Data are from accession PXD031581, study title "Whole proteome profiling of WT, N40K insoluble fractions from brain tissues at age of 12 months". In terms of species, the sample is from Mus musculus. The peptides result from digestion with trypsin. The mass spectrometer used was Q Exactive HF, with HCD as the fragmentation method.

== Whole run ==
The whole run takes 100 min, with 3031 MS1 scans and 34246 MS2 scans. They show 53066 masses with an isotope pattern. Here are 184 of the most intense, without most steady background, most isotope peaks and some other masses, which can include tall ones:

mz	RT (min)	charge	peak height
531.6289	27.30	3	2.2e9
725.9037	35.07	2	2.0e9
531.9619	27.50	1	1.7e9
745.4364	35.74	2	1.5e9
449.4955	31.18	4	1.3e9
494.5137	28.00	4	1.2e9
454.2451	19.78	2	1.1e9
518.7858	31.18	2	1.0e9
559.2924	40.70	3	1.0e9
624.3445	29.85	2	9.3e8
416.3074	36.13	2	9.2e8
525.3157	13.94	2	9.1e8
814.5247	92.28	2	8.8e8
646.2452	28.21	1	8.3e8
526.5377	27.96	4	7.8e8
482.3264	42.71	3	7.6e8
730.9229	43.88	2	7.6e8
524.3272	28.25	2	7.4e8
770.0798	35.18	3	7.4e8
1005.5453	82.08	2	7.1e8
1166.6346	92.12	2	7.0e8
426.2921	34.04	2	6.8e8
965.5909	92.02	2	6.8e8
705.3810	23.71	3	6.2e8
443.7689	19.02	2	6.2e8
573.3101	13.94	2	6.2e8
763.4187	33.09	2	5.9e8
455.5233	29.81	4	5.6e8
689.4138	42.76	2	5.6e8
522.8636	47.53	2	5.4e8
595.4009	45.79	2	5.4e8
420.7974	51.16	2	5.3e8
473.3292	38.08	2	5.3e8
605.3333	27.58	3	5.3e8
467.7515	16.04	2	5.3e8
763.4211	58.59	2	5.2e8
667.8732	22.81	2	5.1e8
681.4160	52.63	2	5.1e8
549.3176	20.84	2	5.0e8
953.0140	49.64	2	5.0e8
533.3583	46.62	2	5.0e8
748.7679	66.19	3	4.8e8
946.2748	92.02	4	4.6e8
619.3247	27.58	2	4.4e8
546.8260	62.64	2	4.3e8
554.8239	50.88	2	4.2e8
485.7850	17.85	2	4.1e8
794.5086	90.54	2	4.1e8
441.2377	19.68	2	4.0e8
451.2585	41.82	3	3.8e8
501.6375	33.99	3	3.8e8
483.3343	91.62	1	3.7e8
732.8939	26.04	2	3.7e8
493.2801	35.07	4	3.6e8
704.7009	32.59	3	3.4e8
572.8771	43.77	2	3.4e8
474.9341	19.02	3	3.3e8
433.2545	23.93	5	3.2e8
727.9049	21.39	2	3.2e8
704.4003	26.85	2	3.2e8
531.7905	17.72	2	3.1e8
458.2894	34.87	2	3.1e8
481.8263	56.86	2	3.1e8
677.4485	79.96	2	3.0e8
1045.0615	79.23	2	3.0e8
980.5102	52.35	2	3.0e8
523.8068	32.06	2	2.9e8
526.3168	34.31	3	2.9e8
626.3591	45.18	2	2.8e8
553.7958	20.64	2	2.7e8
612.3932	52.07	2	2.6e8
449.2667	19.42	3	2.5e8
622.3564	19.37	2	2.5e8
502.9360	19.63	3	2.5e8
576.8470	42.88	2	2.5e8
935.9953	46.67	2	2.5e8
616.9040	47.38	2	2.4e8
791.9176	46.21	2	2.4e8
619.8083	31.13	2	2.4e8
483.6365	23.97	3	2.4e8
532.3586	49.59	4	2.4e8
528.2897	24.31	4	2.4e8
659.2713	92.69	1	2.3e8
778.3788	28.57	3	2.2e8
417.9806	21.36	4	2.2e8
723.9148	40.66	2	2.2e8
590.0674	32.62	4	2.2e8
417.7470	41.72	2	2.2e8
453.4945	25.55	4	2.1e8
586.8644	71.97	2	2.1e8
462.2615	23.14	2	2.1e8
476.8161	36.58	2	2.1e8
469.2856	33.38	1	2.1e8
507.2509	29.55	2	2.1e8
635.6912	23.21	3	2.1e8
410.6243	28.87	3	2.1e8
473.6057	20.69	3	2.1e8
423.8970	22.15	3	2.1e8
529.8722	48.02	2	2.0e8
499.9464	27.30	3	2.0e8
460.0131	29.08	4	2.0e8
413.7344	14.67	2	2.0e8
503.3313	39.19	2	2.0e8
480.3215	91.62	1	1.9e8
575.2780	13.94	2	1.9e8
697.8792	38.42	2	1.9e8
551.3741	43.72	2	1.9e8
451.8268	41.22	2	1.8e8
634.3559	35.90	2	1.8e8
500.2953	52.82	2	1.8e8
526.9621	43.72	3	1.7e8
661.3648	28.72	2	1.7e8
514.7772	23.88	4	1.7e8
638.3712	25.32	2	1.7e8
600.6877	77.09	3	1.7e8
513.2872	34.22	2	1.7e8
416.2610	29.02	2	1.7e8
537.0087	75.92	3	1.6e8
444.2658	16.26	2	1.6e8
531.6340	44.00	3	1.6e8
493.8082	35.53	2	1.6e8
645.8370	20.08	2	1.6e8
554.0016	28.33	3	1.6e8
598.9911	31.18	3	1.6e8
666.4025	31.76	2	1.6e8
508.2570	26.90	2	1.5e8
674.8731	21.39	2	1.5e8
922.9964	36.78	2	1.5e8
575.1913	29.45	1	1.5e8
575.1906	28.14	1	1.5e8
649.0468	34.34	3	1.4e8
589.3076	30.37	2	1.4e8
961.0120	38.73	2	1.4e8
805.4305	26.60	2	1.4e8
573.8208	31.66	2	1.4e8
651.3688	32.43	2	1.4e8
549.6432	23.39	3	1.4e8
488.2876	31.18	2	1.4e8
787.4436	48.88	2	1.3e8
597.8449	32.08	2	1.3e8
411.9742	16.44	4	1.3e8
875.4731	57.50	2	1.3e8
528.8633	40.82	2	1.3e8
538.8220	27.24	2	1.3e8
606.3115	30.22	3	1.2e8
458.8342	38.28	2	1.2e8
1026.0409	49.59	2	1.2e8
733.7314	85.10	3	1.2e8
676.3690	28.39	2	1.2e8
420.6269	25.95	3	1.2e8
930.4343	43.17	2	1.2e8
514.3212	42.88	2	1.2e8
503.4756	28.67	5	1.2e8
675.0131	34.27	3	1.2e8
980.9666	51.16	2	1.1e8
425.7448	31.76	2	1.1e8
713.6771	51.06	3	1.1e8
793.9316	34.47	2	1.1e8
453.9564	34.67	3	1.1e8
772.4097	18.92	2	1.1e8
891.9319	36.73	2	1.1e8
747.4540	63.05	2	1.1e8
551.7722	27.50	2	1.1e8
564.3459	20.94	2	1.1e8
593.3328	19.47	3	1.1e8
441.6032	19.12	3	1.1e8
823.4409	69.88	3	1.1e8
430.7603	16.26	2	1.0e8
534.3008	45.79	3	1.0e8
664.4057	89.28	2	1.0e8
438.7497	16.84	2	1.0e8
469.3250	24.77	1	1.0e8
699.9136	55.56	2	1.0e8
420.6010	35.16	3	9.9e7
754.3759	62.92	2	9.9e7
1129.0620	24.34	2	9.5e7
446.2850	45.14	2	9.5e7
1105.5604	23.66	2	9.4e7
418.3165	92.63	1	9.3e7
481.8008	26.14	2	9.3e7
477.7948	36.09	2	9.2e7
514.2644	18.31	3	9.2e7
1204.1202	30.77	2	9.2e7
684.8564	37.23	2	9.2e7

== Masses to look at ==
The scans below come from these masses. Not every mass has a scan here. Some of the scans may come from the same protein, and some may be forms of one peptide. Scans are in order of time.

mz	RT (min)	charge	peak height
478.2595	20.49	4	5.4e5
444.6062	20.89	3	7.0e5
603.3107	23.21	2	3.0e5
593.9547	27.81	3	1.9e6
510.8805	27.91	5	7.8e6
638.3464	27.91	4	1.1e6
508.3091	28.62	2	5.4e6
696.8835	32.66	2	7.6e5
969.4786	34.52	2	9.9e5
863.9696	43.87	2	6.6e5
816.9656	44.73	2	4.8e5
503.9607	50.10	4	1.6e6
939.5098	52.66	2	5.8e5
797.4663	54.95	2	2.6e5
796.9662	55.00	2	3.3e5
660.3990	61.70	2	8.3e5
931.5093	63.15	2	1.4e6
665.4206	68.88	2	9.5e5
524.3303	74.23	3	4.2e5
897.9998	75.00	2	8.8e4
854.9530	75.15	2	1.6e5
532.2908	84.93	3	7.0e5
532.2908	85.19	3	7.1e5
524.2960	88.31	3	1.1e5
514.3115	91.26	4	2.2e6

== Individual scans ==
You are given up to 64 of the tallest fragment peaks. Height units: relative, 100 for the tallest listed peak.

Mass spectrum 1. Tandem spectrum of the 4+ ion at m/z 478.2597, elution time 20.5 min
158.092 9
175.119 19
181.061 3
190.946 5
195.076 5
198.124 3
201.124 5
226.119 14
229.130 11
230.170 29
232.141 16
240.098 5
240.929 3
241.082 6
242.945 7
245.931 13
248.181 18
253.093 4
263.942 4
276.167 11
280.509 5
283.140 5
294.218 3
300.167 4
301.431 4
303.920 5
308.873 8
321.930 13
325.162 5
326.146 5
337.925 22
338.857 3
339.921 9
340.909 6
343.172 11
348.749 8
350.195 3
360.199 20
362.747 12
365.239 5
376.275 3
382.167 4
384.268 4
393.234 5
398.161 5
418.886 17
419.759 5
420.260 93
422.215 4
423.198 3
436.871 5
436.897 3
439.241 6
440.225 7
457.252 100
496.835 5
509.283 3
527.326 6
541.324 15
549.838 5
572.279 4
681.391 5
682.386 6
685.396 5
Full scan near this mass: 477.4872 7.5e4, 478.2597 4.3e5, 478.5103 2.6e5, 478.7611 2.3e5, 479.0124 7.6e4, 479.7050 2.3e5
Annotated peaks: 175.119 [y1]; 232.141 [y2]; 360.199 [y3]; 457.252 [y4]; 229.130 [y4 2+]; 572.279 [y5]; 294.218 [b1 2+]; 362.747 [b2 2+]; 420.260 [b3 2+]; 280.509 [b3 3+]; 541.324 [b5 2+]; 158.092 [y1-NH3]; 343.172 [y3-NH3]; 439.241 [y4-H2O]; 440.225 [y4-NH3]; 198.124 [internal PQ-CO]; 226.119 [internal PQ]; 253.093 [internal HD]; 283.140 [internal PQG]; 230.170 [intact tag]
Top hit: (tmt)-K(tmt)HDIEQEDPQGR (99%)
From: Ankyrin repeat domain-containing protein 13D (Ankrd13d, Q6PD24)

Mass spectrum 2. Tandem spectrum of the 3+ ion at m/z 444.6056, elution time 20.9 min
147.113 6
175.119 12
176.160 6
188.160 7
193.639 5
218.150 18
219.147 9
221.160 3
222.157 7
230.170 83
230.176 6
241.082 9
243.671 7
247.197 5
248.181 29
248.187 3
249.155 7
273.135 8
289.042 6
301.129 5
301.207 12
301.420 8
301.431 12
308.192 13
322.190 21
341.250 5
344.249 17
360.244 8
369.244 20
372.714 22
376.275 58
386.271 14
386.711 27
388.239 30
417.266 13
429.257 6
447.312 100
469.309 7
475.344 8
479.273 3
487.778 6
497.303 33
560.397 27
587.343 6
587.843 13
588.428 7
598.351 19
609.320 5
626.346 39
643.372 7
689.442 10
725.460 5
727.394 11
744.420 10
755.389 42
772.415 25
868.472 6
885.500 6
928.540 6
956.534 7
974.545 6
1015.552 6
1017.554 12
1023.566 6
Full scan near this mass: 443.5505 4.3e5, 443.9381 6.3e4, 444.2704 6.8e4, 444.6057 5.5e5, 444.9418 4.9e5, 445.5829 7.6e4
Annotated peaks: 376.275 [y1]; 447.312 [y2]; 560.397 [y3]; 689.442 [y4]; 386.271 [b1]; 193.639 [b1 2+]; 643.372 [b3]; 322.190 [b3 2+]; 772.415 [b4]; 386.711 [b4 2+]; 885.500 [b5]; 956.534 [b6]; 497.303 [b2-NH3]; 249.155 [b2-NH3 2+]; 626.346 [b3-NH3]; 755.389 [b4-NH3]; 868.472 [b5-NH3]; 744.420 [a4]; 928.540 [a6]; 230.170 [intact tag]
Top hit: (tmt)-RQEQ(deam)IAK(tmt) (98%)
From: Small ribosomal subunit protein eS6 (Rps6, P62754)

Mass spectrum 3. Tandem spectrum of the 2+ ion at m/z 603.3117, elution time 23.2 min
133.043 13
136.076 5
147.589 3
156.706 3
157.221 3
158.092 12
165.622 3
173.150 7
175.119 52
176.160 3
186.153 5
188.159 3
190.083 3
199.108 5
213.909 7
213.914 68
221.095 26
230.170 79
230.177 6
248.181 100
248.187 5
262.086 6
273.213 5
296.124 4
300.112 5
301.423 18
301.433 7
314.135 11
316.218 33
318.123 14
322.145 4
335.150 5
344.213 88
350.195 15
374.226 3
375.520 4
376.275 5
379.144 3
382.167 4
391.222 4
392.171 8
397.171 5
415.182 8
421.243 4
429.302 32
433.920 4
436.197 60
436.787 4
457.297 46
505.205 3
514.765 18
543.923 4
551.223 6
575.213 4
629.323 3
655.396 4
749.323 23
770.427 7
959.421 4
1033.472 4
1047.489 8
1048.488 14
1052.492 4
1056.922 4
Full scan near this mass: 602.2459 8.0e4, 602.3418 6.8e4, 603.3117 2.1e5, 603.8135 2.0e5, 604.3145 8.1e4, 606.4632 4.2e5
Annotated peaks: 175.119 [y1]; 335.150 [y2]; 436.197 [y3]; 551.223 [y4]; 749.323 [y6]; 344.213 [b1]; 457.297 [b2]; 655.396 [b4]; 770.427 [b5]; 158.092 [y1-NH3]; 318.123 [y2-NH3]; 316.218 [a1]; 429.302 [a2]; 199.108 [internal PT]; 262.086 [internal TC(cam)]; 296.124 [internal PTD-H2O]; 314.135 [internal PTD]; 415.182 [internal PTDT]; 575.213 [internal PTDTC(cam)]; 133.043 [imm C(cam)]; 230.170 [intact tag]
Top hit: (tmt)-NIPTDTC(cam)R (99%)
From: E3 ubiquitin-protein ligase RNF34 (Rnf34, Q99KR6)

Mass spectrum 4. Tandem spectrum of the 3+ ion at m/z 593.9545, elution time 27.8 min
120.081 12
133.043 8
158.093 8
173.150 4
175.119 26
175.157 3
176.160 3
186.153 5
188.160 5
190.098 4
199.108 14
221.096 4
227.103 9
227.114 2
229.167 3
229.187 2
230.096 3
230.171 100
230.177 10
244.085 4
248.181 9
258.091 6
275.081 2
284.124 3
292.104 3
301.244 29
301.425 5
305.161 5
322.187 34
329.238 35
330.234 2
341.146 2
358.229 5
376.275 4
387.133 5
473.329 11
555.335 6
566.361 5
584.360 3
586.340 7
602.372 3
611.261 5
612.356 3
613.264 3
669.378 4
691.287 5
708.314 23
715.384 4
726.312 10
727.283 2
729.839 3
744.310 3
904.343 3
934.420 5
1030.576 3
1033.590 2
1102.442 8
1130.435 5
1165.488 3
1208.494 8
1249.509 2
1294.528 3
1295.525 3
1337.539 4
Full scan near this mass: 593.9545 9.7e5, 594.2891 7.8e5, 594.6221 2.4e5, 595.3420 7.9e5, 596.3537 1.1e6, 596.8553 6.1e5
Annotated peaks: 175.119 [y1]; 322.187 [y2]; 611.261 [y4]; 708.314 [y5]; 613.264 [y10 2+]; 726.312 [y12 2+]; 329.238 [b1]; 555.335 [b3]; 612.356 [b4]; 669.378 [b5]; 729.839 [b11 2+]; 158.093 [y1-NH3]; 305.161 [y2-NH3]; 691.287 [y5-NH3]; 934.420 [y7-NH3]; 1208.494 [y10-NH3]; 1337.539 [y11-NH3]; 301.244 [a1]; 584.360 [a4]; 199.108 [internal PE-CO]; 227.103 [internal PE]; 230.096 [internal PC(cam)-CO]; 258.091 [internal PC(cam)]; 275.081 [internal GGC(cam)]; 284.124 [internal PEG]; 341.146 [internal PEGG]; 387.133 [internal PC(cam)E]; 120.081 [imm F]; 133.043 [imm C(cam)]; 230.171 [intact tag]
Top hit: (tmt)-VPEGGC(cam)SRPC(cam)EFR (99%)
From: NFX1-type zinc finger-containing protein 1 (Znfx1, Q8R151)

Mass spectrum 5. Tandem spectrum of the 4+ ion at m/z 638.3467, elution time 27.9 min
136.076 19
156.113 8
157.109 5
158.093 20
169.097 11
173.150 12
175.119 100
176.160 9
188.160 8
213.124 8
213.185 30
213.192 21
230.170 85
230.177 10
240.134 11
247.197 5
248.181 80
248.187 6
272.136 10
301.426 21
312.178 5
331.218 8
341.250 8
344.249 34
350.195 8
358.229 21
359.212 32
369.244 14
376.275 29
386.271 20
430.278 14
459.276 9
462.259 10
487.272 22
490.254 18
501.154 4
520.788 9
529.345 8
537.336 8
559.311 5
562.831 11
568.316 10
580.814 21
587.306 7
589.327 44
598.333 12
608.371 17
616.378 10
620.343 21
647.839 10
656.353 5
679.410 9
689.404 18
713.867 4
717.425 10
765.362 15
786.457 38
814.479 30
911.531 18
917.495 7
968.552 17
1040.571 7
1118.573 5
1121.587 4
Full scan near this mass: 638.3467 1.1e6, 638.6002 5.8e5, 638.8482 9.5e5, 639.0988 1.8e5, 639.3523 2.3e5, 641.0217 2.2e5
Annotated peaks: 175.119 [y1]; 430.278 [y4]; 529.345 [y5]; 616.378 [y6]; 717.425 [y7]; 359.212 [y7 2+]; 814.479 [y8]; 911.531 [y9]; 968.552 [y10]; 562.831 [y11 2+]; 620.343 [y12 2+]; 386.271 [b1]; 1040.571 [b9]; 520.788 [b9 2+]; 656.353 [b11 2+]; 713.867 [b12 2+]; 157.109 [y1-H2O]; 158.093 [y1-NH3]; 537.336 [b3-NH3]; 608.371 [b4-NH3]; 679.410 [b5-NH3]; 647.839 [b11-NH3 2+]; 240.134 [internal PAA]; 230.170 [intact tag]
Top hit: (tmt)-RPAAAASADRDDRGPPTSVAALR (99%)
From: Breakpoint cluster region protein (Bcr, Q6PAJ1)

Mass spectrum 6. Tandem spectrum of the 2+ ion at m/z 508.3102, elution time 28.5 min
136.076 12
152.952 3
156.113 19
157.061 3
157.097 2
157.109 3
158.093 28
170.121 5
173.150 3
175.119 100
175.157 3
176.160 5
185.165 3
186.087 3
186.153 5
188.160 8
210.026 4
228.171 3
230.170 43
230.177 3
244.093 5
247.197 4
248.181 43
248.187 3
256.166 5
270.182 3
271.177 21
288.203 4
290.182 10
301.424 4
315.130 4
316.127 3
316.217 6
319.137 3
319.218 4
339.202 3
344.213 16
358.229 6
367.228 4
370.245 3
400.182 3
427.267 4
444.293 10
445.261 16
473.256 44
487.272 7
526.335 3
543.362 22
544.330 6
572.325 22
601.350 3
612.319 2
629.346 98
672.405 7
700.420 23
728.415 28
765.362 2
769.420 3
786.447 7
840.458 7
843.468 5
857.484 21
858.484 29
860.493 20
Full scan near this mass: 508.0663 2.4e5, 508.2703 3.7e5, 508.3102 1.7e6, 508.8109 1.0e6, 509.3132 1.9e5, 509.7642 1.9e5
Annotated peaks: 175.119 [y1]; 288.203 [y2]; 444.293 [y4]; 543.362 [y5]; 672.405 [y6]; 344.213 [b1]; 473.256 [b2]; 572.325 [b3]; 629.346 [b4]; 728.415 [b5]; 157.109 [y1-H2O]; 158.093 [y1-NH3]; 271.177 [y2-NH3]; 370.245 [y3-NH3]; 427.267 [y4-NH3]; 526.335 [y5-NH3]; 612.319 [b4-NH3]; 316.217 [a1]; 445.261 [a2]; 544.330 [a3]; 601.350 [a4]; 700.420 [a5]; 157.097 [internal VG]; 256.166 [internal VGV]; 270.182 [internal GVL]; 230.170 [intact tag]
Top hit: (tmt)-NEVGVLR (99%)
From: Serine/threonine-protein kinase B-raf (Braf, P28028)

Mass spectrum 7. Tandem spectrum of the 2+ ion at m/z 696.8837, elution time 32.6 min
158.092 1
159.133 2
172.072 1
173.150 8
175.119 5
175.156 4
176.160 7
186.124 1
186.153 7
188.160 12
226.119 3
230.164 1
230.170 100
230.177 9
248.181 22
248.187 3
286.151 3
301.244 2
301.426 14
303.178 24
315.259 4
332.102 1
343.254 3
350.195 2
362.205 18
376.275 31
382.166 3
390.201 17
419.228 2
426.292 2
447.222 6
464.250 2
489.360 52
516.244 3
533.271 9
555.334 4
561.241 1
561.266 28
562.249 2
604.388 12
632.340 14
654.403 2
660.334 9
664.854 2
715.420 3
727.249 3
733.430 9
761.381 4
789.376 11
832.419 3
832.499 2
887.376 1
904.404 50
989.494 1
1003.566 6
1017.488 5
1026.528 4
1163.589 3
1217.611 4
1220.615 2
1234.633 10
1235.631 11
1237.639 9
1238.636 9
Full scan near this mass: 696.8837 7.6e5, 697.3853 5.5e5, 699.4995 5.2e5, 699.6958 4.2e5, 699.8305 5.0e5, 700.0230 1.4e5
Annotated peaks: 376.275 [y1]; 489.360 [y2]; 604.388 [y3]; 733.430 [y4]; 832.499 [y5]; 1003.566 [y7]; 390.201 [b1]; 447.222 [b2]; 561.266 [b3]; 660.334 [b4]; 789.376 [b5]; 904.404 [b6]; 1017.488 [b7]; 715.420 [y4-H2O]; 887.376 [b6-NH3]; 362.205 [a1]; 419.228 [a2]; 533.271 [a3]; 632.340 [a4]; 761.381 [a5]; 989.494 [a7]; 172.072 [internal GN]; 230.170 [intact tag]
Top hit: (tmt)-C(cam)GNVEDIK(tmt) (99%)
From: NFX1-type zinc finger-containing protein 1 (Znfx1, Q8R151)

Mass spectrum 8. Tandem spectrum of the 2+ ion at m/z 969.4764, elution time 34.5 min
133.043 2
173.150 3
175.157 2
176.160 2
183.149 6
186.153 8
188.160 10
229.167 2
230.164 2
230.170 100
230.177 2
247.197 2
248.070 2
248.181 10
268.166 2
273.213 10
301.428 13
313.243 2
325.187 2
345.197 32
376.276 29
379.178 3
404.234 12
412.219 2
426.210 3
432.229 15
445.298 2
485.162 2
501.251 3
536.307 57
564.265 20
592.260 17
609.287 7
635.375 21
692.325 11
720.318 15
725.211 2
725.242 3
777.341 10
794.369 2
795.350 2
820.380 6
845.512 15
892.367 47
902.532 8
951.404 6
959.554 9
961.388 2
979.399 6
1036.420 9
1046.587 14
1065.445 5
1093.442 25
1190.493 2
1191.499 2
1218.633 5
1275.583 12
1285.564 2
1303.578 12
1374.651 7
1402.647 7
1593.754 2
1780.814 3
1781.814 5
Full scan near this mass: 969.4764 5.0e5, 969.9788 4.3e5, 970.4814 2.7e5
Annotated peaks: 376.276 [y1]; 536.307 [y2]; 635.375 [y3]; 845.512 [y5]; 902.532 [y6]; 959.554 [y7]; 1046.587 [y8]; 1218.633 [y10]; 1593.754 [y13]; 345.197 [b1]; 432.229 [b2]; 592.260 [b3]; 720.318 [b4]; 777.341 [b5]; 892.367 [b6]; 979.399 [b7]; 1036.420 [b8]; 1093.442 [b9]; 1190.493 [b10]; 1303.578 [b11]; 1402.647 [b12]; 961.388 [b7-H2O]; 1285.564 [b11-H2O]; 404.234 [a2]; 564.265 [a3]; 692.325 [a4]; 951.404 [a7]; 1065.445 [a9]; 1275.583 [a11]; 1374.651 [a12]; 248.070 [internal SC(cam)]; 268.166 [internal GPL]; 325.187 [internal GGPL]; 133.043 [imm C(cam)]; 230.170 [intact tag]; 1191.499 [b10 isotope]
Top hit: (tmt)-DSC(cam)QGDSGGPLVC(cam)K(tmt) (99%)
From: Tryptase beta-2 (Tpsb2, P21845) (or a close relative)

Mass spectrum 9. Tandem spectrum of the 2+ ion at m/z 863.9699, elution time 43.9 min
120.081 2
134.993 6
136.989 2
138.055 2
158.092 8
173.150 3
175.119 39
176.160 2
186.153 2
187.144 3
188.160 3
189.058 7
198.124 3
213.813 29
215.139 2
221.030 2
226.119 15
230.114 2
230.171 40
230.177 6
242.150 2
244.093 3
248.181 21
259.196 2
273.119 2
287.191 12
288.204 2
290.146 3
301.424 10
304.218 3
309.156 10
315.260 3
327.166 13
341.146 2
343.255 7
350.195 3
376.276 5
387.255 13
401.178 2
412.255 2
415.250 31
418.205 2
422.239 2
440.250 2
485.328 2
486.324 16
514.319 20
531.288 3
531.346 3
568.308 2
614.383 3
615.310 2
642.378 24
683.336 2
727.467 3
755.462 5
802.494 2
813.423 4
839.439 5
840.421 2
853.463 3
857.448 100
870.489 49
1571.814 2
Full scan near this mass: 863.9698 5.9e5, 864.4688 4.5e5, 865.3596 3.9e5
Annotated peaks: 175.119 [y1]; 290.146 [y2]; 418.205 [y3]; 531.288 [y4]; 857.448 [y7]; 287.191 [b1]; 415.250 [b2]; 514.319 [b3]; 642.378 [b4]; 755.462 [b5]; 870.489 [b6]; 158.092 [y1-NH3]; 273.119 [y2-NH3]; 401.178 [y3-NH3]; 615.310 [y5-NH3]; 839.439 [y7-H2O]; 840.421 [y7-NH3]; 853.463 [b6-NH3]; 259.196 [a1]; 387.255 [a2]; 486.324 [a3]; 614.383 [a4]; 727.467 [a5]; 187.144 [internal TL-CO]; 198.124 [internal PQ-CO]; 215.139 [internal TL]; 226.119 [internal PQ]; 230.114 [internal QT]; 242.150 [internal QL]; 244.093 [internal QD]; 309.156 [internal PQT-H2O]; 327.166 [internal PQT]; 341.146 [internal DPQ]; 440.250 [internal PQTL]; 568.308 [internal PQTLQ]; 683.336 [internal PQTLQD]; 230.171 [intact tag]
Top hit: (tmt)-GQVQLDPQTLQDR (99%)
From: Breakpoint cluster region protein (Bcr, Q6PAJ1)

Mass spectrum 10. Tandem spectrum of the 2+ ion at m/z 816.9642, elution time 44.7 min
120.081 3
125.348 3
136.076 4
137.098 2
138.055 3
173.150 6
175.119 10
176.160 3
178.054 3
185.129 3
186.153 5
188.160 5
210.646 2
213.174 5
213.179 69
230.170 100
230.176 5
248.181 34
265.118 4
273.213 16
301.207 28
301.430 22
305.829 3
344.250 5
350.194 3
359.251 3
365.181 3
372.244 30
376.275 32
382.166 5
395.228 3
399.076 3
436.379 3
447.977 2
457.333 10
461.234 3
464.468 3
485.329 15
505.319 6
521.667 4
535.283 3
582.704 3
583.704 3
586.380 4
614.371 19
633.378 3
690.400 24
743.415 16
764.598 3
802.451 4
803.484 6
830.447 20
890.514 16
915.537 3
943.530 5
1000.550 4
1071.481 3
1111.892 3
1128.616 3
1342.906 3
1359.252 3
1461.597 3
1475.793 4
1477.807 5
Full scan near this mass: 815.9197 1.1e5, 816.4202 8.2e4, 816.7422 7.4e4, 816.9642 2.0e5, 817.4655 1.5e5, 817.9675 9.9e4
Annotated peaks: 376.275 [y1]; 505.319 [y2]; 633.378 [y3]; 690.400 [y4]; 803.484 [y5]; 890.514 [y6]; 301.207 [b1]; 372.244 [b2]; 485.329 [b3]; 614.371 [b4]; 743.415 [b5]; 830.447 [b6]; 943.530 [b7]; 1000.550 [b8]; 1128.616 [b9]; 359.251 [y1-NH3]; 273.213 [a1]; 344.250 [a2]; 457.333 [a3]; 586.380 [a4]; 802.451 [a6]; 915.537 [a7]; 185.129 [internal AL]; 230.170 [intact tag]
Top hit: (tmt)-AALEESIGQEK(tmt) (99%)
From: Forkhead-associated domain-containing protein 1 (Fhad1, A6PWD2)

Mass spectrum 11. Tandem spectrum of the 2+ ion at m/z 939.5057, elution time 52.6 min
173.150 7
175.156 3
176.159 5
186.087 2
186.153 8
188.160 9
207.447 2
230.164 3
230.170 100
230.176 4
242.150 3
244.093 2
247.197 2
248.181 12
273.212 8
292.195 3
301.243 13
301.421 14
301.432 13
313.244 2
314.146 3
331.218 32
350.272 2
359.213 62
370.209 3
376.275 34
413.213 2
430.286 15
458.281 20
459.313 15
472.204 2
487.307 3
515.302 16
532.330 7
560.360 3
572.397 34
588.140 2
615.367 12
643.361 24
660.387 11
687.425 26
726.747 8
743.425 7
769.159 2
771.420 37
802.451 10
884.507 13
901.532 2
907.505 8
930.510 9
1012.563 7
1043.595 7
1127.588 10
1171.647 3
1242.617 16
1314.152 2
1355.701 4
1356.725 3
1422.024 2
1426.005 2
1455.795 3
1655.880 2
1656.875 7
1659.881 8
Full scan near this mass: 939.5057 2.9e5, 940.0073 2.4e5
Annotated peaks: 376.275 [y1]; 359.213 [b1]; 458.281 [b2]; 515.302 [b3]; 643.361 [b4]; 771.420 [b5]; 884.507 [b6]; 1012.563 [b7]; 1127.588 [b8]; 1242.617 [b9]; 1355.701 [b10]; 459.313 [y2-CH4SO]; 572.397 [y3-CH4SO]; 687.425 [y4-CH4SO]; 802.451 [y5-CH4SO]; 930.510 [y6-CH4SO]; 1043.595 [y7-CH4SO]; 1171.647 [y8-CH4SO]; 1356.725 [y10-CH4SO]; 1455.795 [y11-CH4SO]; 331.218 [a1]; 430.286 [a2]; 487.307 [a3]; 615.367 [a4]; 743.425 [a5]; 907.505 [parent-CH4SO 2+]; 186.087 [internal GQ]; 242.150 [internal QL]; 244.093 [internal QD]; 314.146 [internal GQQ]; 370.209 [internal QQL]; 413.213 [internal VGQQ]; 472.204 [internal LQDD]; 230.170 [intact tag]
Top hit: (tmt)-EVGQQLQDDLM(ox)K(tmt) (99%)
From: SLIT-ROBO Rho GTPase-activating protein 2 (Srgap2, Q91Z67)

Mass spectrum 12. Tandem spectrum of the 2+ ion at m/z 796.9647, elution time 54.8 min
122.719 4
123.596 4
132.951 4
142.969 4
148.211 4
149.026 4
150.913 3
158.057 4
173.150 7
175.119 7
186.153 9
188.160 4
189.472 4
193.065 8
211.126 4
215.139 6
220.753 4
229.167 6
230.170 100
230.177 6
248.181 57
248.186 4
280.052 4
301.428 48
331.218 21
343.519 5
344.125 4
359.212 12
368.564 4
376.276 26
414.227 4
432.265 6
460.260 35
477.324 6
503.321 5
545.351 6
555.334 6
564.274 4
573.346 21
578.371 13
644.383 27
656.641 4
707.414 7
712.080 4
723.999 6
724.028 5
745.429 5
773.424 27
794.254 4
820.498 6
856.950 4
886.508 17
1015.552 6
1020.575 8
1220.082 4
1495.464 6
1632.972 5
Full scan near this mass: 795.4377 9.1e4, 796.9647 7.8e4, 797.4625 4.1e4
Annotated peaks: 376.276 [y1]; 477.324 [y2]; 578.371 [y3]; 707.414 [y4]; 820.498 [y5]; 1020.575 [y7]; 359.212 [b1]; 460.260 [b2]; 573.346 [b3]; 644.383 [b4]; 773.424 [b5]; 886.508 [b6]; 1015.552 [b7]; 555.334 [b3-H2O]; 331.218 [a1]; 432.265 [a2]; 545.351 [a3]; 745.429 [a5]; 230.170 [intact tag]
Top hit: (tmt)-ETLAELETTK(tmt) (99%)
From: Forkhead-associated domain-containing protein 1 (Fhad1, A6PWD2)

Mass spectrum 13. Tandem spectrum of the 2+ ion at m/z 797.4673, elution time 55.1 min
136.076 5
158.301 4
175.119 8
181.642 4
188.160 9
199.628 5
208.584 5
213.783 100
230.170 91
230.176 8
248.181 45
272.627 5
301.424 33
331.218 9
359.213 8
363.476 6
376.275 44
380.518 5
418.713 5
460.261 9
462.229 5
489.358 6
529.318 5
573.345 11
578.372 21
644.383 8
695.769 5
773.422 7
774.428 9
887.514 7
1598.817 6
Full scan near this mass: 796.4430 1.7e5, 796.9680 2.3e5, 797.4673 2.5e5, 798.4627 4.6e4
Annotated peaks: 376.275 [y1]; 578.372 [y3]; 359.213 [b1]; 460.261 [b2]; 573.345 [b3]; 644.383 [b4]; 773.422 [b5]; 331.218 [a1]; 230.170 [intact tag]; 774.428 [b5 isotope]
Top hit: (tmt)-ETLAELETTK(tmt) at M+1 (99%)
From: Forkhead-associated domain-containing protein 1 (Fhad1, A6PWD2)

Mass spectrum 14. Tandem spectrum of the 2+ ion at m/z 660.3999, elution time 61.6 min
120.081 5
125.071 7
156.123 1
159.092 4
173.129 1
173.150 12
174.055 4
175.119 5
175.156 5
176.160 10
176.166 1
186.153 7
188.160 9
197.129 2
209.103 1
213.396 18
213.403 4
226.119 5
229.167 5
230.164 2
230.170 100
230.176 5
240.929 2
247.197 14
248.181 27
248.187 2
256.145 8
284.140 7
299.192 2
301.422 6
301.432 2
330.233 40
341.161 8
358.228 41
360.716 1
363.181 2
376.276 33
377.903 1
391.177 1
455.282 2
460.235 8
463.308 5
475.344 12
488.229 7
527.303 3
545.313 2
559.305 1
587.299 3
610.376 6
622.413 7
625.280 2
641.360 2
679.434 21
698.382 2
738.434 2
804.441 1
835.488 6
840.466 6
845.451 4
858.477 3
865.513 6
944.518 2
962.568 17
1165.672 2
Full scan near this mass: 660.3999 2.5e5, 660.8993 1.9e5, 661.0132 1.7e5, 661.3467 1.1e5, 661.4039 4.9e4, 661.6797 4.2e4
Annotated peaks: 376.276 [y1]; 475.344 [y2]; 622.413 [y3]; 679.434 [y4]; 865.513 [y5]; 962.568 [y6]; 358.228 [b1]; 455.282 [b2]; 641.360 [b3]; 698.382 [b4]; 845.451 [b5]; 944.518 [b6]; 330.233 [a1]; 341.161 [internal PWG]; 391.177 [internal WGF]; 488.229 [internal PWGF]; 587.299 [internal PWGFV]; 120.081 [imm F]; 159.092 [imm W]; 230.170 [intact tag]
Top hit: (tmt)-QPWGFVK(tmt) (99%)
From: Protein Aster-B (Gramd1b, Q80TI0)

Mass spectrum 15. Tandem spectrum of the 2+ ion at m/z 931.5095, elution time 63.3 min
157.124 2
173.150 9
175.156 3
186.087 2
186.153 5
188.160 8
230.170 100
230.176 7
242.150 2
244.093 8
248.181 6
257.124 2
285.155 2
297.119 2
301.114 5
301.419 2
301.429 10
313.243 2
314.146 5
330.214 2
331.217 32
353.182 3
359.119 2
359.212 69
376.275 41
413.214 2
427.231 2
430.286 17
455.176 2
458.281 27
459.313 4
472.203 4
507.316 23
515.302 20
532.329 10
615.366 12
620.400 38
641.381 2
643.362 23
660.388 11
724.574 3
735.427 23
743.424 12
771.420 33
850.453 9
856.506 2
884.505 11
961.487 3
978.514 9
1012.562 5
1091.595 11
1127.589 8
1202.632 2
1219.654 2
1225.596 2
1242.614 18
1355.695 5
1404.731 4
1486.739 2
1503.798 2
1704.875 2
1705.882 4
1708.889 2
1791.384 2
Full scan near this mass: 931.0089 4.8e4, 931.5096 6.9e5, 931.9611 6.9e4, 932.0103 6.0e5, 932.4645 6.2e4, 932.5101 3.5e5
Against scan 11, this peptide measures about 15.99 Da lighter. The peaks in common include scan 11's b4, b5, b6, b7, b8, b9, b10 and y1.
Annotated peaks: 376.275 [y1]; 507.316 [y2]; 620.400 [y3]; 735.427 [y4]; 850.453 [y5]; 978.514 [y6]; 1091.595 [y7]; 1219.654 [y8]; 1404.731 [y10]; 1503.798 [y11]; 359.212 [b1]; 458.281 [b2]; 515.302 [b3]; 643.362 [b4]; 771.420 [b5]; 884.505 [b6]; 1012.562 [b7]; 1127.589 [b8]; 1242.614 [b9]; 1355.695 [b10]; 1486.739 [b11]; 961.487 [y6-NH3]; 1202.632 [y8-NH3]; 1225.596 [b9-NH3]; 331.217 [a1]; 430.286 [a2]; 615.366 [a4]; 743.424 [a5]; 856.506 [a6]; 186.087 [internal GQ]; 242.150 [internal QL]; 244.093 [internal QD]; 257.124 [internal QQ]; 285.155 [internal VGQ]; 314.146 [internal GQQ]; 359.119 [internal QDD]; 413.214 [internal VGQQ]; 427.231 [internal GQQL]; 472.203 [internal LQDD]; 230.170 [intact tag]
Top hit: (tmt)-EVGQQLQDDLMK(tmt) (99%)
From: SLIT-ROBO Rho GTPase-activating protein 2 (Srgap2, Q91Z67)

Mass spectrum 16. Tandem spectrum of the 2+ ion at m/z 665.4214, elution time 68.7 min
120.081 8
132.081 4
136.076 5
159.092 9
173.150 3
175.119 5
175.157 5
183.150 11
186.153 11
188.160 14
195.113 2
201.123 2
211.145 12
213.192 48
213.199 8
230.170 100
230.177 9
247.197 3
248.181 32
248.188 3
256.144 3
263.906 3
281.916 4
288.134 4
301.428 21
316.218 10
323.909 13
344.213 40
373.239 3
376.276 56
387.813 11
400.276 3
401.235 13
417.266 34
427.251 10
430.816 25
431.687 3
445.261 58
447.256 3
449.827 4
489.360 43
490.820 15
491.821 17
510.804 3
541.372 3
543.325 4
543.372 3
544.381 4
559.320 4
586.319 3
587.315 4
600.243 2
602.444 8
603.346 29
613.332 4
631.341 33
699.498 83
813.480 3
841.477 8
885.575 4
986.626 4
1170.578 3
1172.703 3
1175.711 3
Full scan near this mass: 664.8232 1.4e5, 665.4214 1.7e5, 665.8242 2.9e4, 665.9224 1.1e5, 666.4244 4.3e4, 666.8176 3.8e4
Annotated peaks: 376.276 [y1]; 489.360 [y2]; 602.444 [y3]; 699.498 [y4]; 885.575 [y5]; 986.626 [y6]; 344.213 [b1]; 445.261 [b2]; 631.341 [b3]; 841.477 [b5]; 427.251 [b2-H2O]; 613.332 [b3-H2O]; 316.218 [a1]; 417.266 [a2]; 603.346 [a3]; 813.480 [a5]; 183.150 [internal PI-CO]; 211.145 [internal PI]; 288.134 [internal TW]; 159.092 [imm W]; 230.170 [intact tag]
Top hit: (tmt)-NTWPILK(tmt) (99%)
From: Phosphatidylinositol 4,5-bisphosphate 5-phosphatase A (Inpp5j, P59644)

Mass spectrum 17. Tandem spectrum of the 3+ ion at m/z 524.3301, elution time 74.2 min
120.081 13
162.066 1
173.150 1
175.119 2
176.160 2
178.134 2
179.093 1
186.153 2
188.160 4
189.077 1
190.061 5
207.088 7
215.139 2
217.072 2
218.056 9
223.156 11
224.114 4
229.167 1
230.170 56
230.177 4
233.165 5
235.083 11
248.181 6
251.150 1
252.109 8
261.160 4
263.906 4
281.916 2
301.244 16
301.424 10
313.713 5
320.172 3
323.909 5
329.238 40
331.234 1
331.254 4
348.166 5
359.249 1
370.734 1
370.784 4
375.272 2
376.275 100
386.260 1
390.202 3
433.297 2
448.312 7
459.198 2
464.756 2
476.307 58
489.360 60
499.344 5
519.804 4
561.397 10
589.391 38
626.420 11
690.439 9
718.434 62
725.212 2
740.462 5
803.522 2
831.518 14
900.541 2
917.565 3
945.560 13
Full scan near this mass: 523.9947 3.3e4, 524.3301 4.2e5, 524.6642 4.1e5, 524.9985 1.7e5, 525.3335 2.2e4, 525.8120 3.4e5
Annotated peaks: 376.275 [y1]; 489.360 [y2]; 626.420 [y3]; 313.713 [y3 2+]; 740.462 [y4]; 370.734 [y4 2+]; 329.238 [b1]; 476.307 [b2]; 589.391 [b3]; 718.434 [b4]; 831.518 [b5]; 945.560 [b6]; 359.249 [y1-NH3]; 301.244 [a1]; 448.312 [a2]; 561.397 [a3]; 690.439 [a4]; 803.522 [a5]; 917.565 [a6]; 223.156 [internal HI-CO]; 224.114 [internal NH-CO]; 233.165 [internal FI-CO]; 251.150 [internal HI]; 252.109 [internal NH]; 261.160 [internal FI]; 390.202 [internal FIE]; 120.081 [imm F]; 230.170 [intact tag]
Top hit: (tmt)-VFIELNHIK(tmt) (99%)
From: Isoform 14 of MAP kinase-activating death domain protein (Madd, Q80U28-14) (or a close relative)

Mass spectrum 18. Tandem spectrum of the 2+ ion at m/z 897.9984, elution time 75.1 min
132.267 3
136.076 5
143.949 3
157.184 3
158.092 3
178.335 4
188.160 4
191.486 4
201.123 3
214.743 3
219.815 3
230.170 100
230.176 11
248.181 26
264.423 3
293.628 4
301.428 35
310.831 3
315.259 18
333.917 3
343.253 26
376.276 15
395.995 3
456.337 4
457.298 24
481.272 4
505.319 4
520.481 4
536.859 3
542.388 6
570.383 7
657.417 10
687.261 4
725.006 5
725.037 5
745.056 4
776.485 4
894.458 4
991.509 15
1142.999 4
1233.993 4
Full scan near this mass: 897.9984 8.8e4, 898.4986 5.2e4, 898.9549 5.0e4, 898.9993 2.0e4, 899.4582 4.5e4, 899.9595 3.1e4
Annotated peaks: 376.276 [y1]; 505.319 [y2]; 894.458 [y6]; 991.509 [y7]; 343.253 [b1]; 457.298 [b2]; 570.383 [b3]; 657.417 [b4]; 315.259 [a1]; 542.388 [a3]; 230.170 [intact tag]
Top hit: (tmt)-LNISFPATGC(cam)Q(deam)K(tmt) (99%)
From: Small ribosomal subunit protein eS6 (Rps6, P62754)

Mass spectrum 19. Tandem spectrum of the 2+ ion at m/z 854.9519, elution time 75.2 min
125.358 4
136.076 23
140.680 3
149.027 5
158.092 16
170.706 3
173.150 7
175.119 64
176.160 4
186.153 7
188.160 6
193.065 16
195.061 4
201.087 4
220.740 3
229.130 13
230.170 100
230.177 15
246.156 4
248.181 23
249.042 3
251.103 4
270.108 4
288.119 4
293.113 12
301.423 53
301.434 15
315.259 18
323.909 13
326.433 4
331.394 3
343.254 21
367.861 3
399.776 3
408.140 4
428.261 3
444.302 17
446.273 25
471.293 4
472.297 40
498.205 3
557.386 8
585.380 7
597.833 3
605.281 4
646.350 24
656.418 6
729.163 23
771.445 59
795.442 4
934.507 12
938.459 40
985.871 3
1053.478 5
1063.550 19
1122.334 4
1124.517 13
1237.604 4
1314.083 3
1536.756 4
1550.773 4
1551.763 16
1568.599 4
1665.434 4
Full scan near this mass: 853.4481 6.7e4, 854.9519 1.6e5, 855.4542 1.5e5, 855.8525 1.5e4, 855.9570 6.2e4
Annotated peaks: 175.119 [y1]; 246.156 [y2]; 446.273 [y4]; 646.350 [y6]; 938.459 [y8]; 1053.478 [y9]; 1124.517 [y10]; 1237.604 [y11]; 343.254 [b1]; 472.297 [b2]; 585.380 [b3]; 656.418 [b4]; 771.445 [b5]; 934.507 [b6]; 1063.550 [b7]; 158.092 [y1-NH3]; 229.130 [y2-NH3]; 428.261 [y4-H2O]; 315.259 [a1]; 444.302 [a2]; 557.386 [a3]; 201.087 [internal EA]; 270.108 [internal AES-H2O]; 288.119 [internal AES]; 293.113 [internal YE]; 408.140 [internal DYE]; 136.076 [imm Y]; 230.170 [intact tag]
Top hit: (tmt)-LELADYEAESLAR (99%)
From: Regulator of G protein signaling 7 (Rgs7, A0A0A6YW36)

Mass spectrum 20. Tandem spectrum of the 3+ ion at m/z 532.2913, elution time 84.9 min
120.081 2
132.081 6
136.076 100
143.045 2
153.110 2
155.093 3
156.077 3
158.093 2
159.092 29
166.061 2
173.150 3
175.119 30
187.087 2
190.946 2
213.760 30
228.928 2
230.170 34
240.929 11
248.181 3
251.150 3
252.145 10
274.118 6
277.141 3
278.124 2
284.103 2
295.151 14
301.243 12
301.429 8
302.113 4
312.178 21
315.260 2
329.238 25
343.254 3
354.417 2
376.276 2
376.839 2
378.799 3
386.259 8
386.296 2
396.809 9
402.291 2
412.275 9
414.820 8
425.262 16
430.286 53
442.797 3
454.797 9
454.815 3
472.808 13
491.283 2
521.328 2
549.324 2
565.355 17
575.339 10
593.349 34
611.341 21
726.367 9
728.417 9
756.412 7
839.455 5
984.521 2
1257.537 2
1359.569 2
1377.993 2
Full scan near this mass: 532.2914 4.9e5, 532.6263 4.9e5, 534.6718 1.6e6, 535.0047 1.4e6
Annotated peaks: 175.119 [y1]; 312.178 [y2]; 425.262 [y3]; 611.341 [y4]; 726.367 [y5]; 839.455 [y6]; 329.238 [b1]; 430.286 [b2]; 593.349 [b3]; 756.412 [b4]; 984.521 [b6]; 158.093 [y1-NH3]; 295.151 [y2-NH3]; 412.275 [b2-H2O]; 575.339 [b3-H2O]; 301.243 [a1]; 402.291 [a2]; 565.355 [a3]; 728.417 [a4]; 251.150 [internal IH]; 274.118 [internal DW-CO]; 302.113 [internal DW]; 136.076 [imm Y]; 159.092 [imm W]; 230.170 [intact tag]
Top hit: (tmt)-VTYYLDWIHR (99%)
From: Tryptase beta-2 (Tpsb2, P21845)

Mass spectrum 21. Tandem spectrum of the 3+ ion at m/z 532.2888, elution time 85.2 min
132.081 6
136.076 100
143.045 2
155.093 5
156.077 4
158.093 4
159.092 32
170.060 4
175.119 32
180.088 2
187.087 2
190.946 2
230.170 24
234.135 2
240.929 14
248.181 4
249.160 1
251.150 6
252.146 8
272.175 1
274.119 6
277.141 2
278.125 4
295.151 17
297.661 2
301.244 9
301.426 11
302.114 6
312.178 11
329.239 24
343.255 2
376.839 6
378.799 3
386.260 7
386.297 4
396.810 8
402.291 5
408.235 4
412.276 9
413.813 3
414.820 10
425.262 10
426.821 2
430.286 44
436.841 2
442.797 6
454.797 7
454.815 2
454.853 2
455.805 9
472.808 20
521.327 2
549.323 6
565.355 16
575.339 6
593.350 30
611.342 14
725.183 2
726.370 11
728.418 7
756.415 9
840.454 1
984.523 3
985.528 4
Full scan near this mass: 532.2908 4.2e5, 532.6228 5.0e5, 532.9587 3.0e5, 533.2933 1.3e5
The same precursor as scan 20 and at about the same time. Shared peaks include that scan's b3, b4, b6, y1, y2, y3, y4 and y5.
Annotated peaks: 175.119 [y1]; 312.178 [y2]; 425.262 [y3]; 611.342 [y4]; 726.370 [y5]; 329.239 [b1]; 430.286 [b2]; 593.350 [b3]; 756.415 [b4]; 984.523 [b6]; 158.093 [y1-NH3]; 295.151 [y2-NH3]; 408.235 [y3-NH3]; 297.661 [y4-NH3 2+]; 412.276 [b2-H2O]; 575.339 [b3-H2O]; 301.244 [a1]; 402.291 [a2]; 565.355 [a3]; 728.418 [a4]; 251.150 [internal IH]; 274.119 [internal DW-CO]; 302.114 [internal DW]; 136.076 [imm Y]; 159.092 [imm W]; 230.170 [intact tag]
Top hit: (tmt)-VTYYLDWIHR (90%)
From: Tryptase beta-2 (Tpsb2, P21845)

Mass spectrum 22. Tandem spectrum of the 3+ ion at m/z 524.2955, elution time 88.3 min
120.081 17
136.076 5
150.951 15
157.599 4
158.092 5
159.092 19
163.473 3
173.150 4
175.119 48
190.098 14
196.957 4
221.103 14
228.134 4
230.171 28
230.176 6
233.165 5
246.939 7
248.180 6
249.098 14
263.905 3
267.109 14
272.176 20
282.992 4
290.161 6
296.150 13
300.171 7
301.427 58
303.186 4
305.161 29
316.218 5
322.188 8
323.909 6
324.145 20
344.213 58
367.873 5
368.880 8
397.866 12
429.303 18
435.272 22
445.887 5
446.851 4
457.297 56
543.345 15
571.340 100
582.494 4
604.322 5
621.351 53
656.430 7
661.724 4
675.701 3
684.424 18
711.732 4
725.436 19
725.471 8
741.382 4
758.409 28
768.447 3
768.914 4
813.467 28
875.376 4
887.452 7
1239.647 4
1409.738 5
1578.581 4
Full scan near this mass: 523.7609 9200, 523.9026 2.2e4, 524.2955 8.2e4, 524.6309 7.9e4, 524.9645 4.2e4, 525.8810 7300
Annotated peaks: 175.119 [y1]; 322.188 [y2]; 435.272 [y3]; 621.351 [y4]; 758.409 [y5]; 887.452 [y6]; 344.213 [b1]; 457.297 [b2]; 571.340 [b3]; 684.424 [b4]; 813.467 [b5]; 158.092 [y1-NH3]; 305.161 [y2-NH3]; 604.322 [y4-NH3]; 741.382 [y5-NH3]; 316.218 [a1]; 429.303 [a2]; 543.345 [a3]; 656.430 [a4]; 228.134 [internal LN]; 249.098 [internal EH-H2O]; 267.109 [internal EH]; 272.176 [internal WL-CO]; 296.150 [internal HW-CO]; 300.171 [internal WL]; 324.145 [internal HW]; 120.081 [imm F]; 159.092 [imm W]; 230.171 [intact tag]
Top hit: (tmt)-NLNLEHWLFR (99%)
From: Magnesium transporter MRS2 homolog, mitochondrial (Mrs2, Q5NCE8)

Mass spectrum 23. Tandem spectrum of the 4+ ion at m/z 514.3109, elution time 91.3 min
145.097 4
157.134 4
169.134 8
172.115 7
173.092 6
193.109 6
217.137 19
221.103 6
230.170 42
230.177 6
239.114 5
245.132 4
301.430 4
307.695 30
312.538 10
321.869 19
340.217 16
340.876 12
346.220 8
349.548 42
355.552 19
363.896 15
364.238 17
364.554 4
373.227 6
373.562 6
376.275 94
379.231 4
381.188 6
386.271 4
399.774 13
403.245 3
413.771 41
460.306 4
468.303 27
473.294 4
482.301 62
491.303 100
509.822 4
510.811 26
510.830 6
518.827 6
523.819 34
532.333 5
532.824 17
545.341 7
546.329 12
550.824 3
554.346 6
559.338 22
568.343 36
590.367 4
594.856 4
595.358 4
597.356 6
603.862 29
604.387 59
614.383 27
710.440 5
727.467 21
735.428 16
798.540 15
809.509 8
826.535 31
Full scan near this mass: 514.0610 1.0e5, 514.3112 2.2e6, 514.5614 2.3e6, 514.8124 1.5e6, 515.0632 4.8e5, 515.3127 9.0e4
Annotated peaks: 376.275 [y1]; 491.303 [y2]; 604.387 [y3]; 735.428 [y4]; 386.271 [b1]; 614.383 [b3]; 307.695 [b3 2+]; 727.467 [b4]; 364.238 [b4 2+]; 826.535 [b5]; 413.771 [b5 2+]; 482.301 [b6 2+]; 321.869 [b6 3+]; 532.824 [b7 2+]; 355.552 [b7 3+]; 568.343 [b8 2+]; 379.231 [b8 3+]; 603.862 [b9 2+]; 473.294 [y2-H2O]; 597.356 [b3-NH3]; 710.440 [b4-NH3]; 809.509 [b5-NH3]; 523.819 [b7-H2O 2+]; 559.338 [b8-H2O 2+]; 594.856 [b9-H2O 2+]; 798.540 [a5]; 145.097 [internal TA-CO]; 173.092 [internal TA]; 217.137 [internal LM-CO]; 221.103 [internal HT-H2O]; 239.114 [internal HT]; 245.132 [internal LM]; 381.188 [internal HTAA]; 230.170 [intact tag]; 595.358 [b9-H2O 2+ isotope]
Top hit: (tmt)-RLDLVHTAALMLDK(tmt) (99%)
From: U5 small nuclear ribonucleoprotein 200 kDa helicase (Snrnp200, Q6P4T2)

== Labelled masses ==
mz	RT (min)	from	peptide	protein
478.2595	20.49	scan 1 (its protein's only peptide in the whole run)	(tmt)-K(tmt)HDIEQEDPQGR	Ankrd13d (rests on one peptide)
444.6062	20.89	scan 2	(tmt)-RQEQ(deam)IAK(tmt)	Rps6
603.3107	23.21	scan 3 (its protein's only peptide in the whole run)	(tmt)-NIPTDTC(cam)R	Rnf34 (rests on one peptide)
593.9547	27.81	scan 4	(tmt)-VPEGGC(cam)SRPC(cam)EFR	Znfx1
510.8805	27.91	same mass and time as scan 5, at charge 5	(tmt)-RPAAAASADRDDRGPPTSVAALR	Bcr
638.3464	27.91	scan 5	(tmt)-RPAAAASADRDDRGPPTSVAALR	Bcr
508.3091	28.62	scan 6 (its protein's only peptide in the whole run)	(tmt)-NEVGVLR	Braf (rests on one peptide)
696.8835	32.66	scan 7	(tmt)-C(cam)GNVEDIK(tmt)	Znfx1
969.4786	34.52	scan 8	(tmt)-DSC(cam)QGDSGGPLVC(cam)K(tmt)	Tpsb2 (or a close relative)
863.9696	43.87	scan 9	(tmt)-GQVQLDPQTLQDR	Bcr
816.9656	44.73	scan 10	(tmt)-AALEESIGQEK(tmt)	Fhad1
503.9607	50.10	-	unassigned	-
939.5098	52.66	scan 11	(tmt)-EVGQQLQDDLM(ox)K(tmt)	Srgap2
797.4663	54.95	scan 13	(tmt)-ETLAELETTK(tmt) at M+1	Fhad1
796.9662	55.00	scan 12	(tmt)-ETLAELETTK(tmt)	Fhad1
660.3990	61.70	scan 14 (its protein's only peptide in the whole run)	(tmt)-QPWGFVK(tmt)	Gramd1b (rests on one peptide)
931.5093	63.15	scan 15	(tmt)-EVGQQLQDDLMK(tmt)	Srgap2
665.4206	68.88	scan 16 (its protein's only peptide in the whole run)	(tmt)-NTWPILK(tmt)	Inpp5j (rests on one peptide)
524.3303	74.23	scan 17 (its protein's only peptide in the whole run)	(tmt)-VFIELNHIK(tmt)	Madd (or a close relative) (rests on one peptide)
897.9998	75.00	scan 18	(tmt)-LNISFPATGC(cam)Q(deam)K(tmt)	Rps6
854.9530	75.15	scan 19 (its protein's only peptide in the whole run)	(tmt)-LELADYEAESLAR	Rgs7 (rests on one peptide)
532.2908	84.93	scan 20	(tmt)-VTYYLDWIHR	Tpsb2
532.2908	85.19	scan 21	(tmt)-VTYYLDWIHR	Tpsb2
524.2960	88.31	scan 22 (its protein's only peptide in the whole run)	(tmt)-NLNLEHWLFR	Mrs2 (rests on one peptide)
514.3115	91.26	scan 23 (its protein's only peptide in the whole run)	(tmt)-RLDLVHTAALMLDK(tmt)	Snrnp200 (rests on one peptide)

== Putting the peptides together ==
- Scans 2 and 18: 2 peptides of Small ribosomal subunit protein eS6 (Rps6, P62754). These scans cover residues 3-14 and 224-230 of its 249 residues.
- Scans 4 and 7: 2 peptides of NFX1-type zinc finger-containing protein 1 (Znfx1, Q8R151). These scans cover residues 1276-1288 and 1409-1416 of its 1909 residues.
- Scans 5 and 9: 2 peptides of Breakpoint cluster region protein (Bcr, Q6PAJ1). These scans cover residues 133-155 and 1000-1012 of its 1270 residues.
- Scans 8, 20 and 21: 2 peptides of Tryptase beta-2 (Tpsb2, P21845). These scans cover residues 219-232 and 261-270 of its 276 residues. 1 of the peptides could also come from a close relative.
- Scans 10, 12 and 13: 2 peptides of Forkhead-associated domain-containing protein 1 (Fhad1, A6PWD2). These scans cover residues 697-707 and 850-859 of its 1420 residues.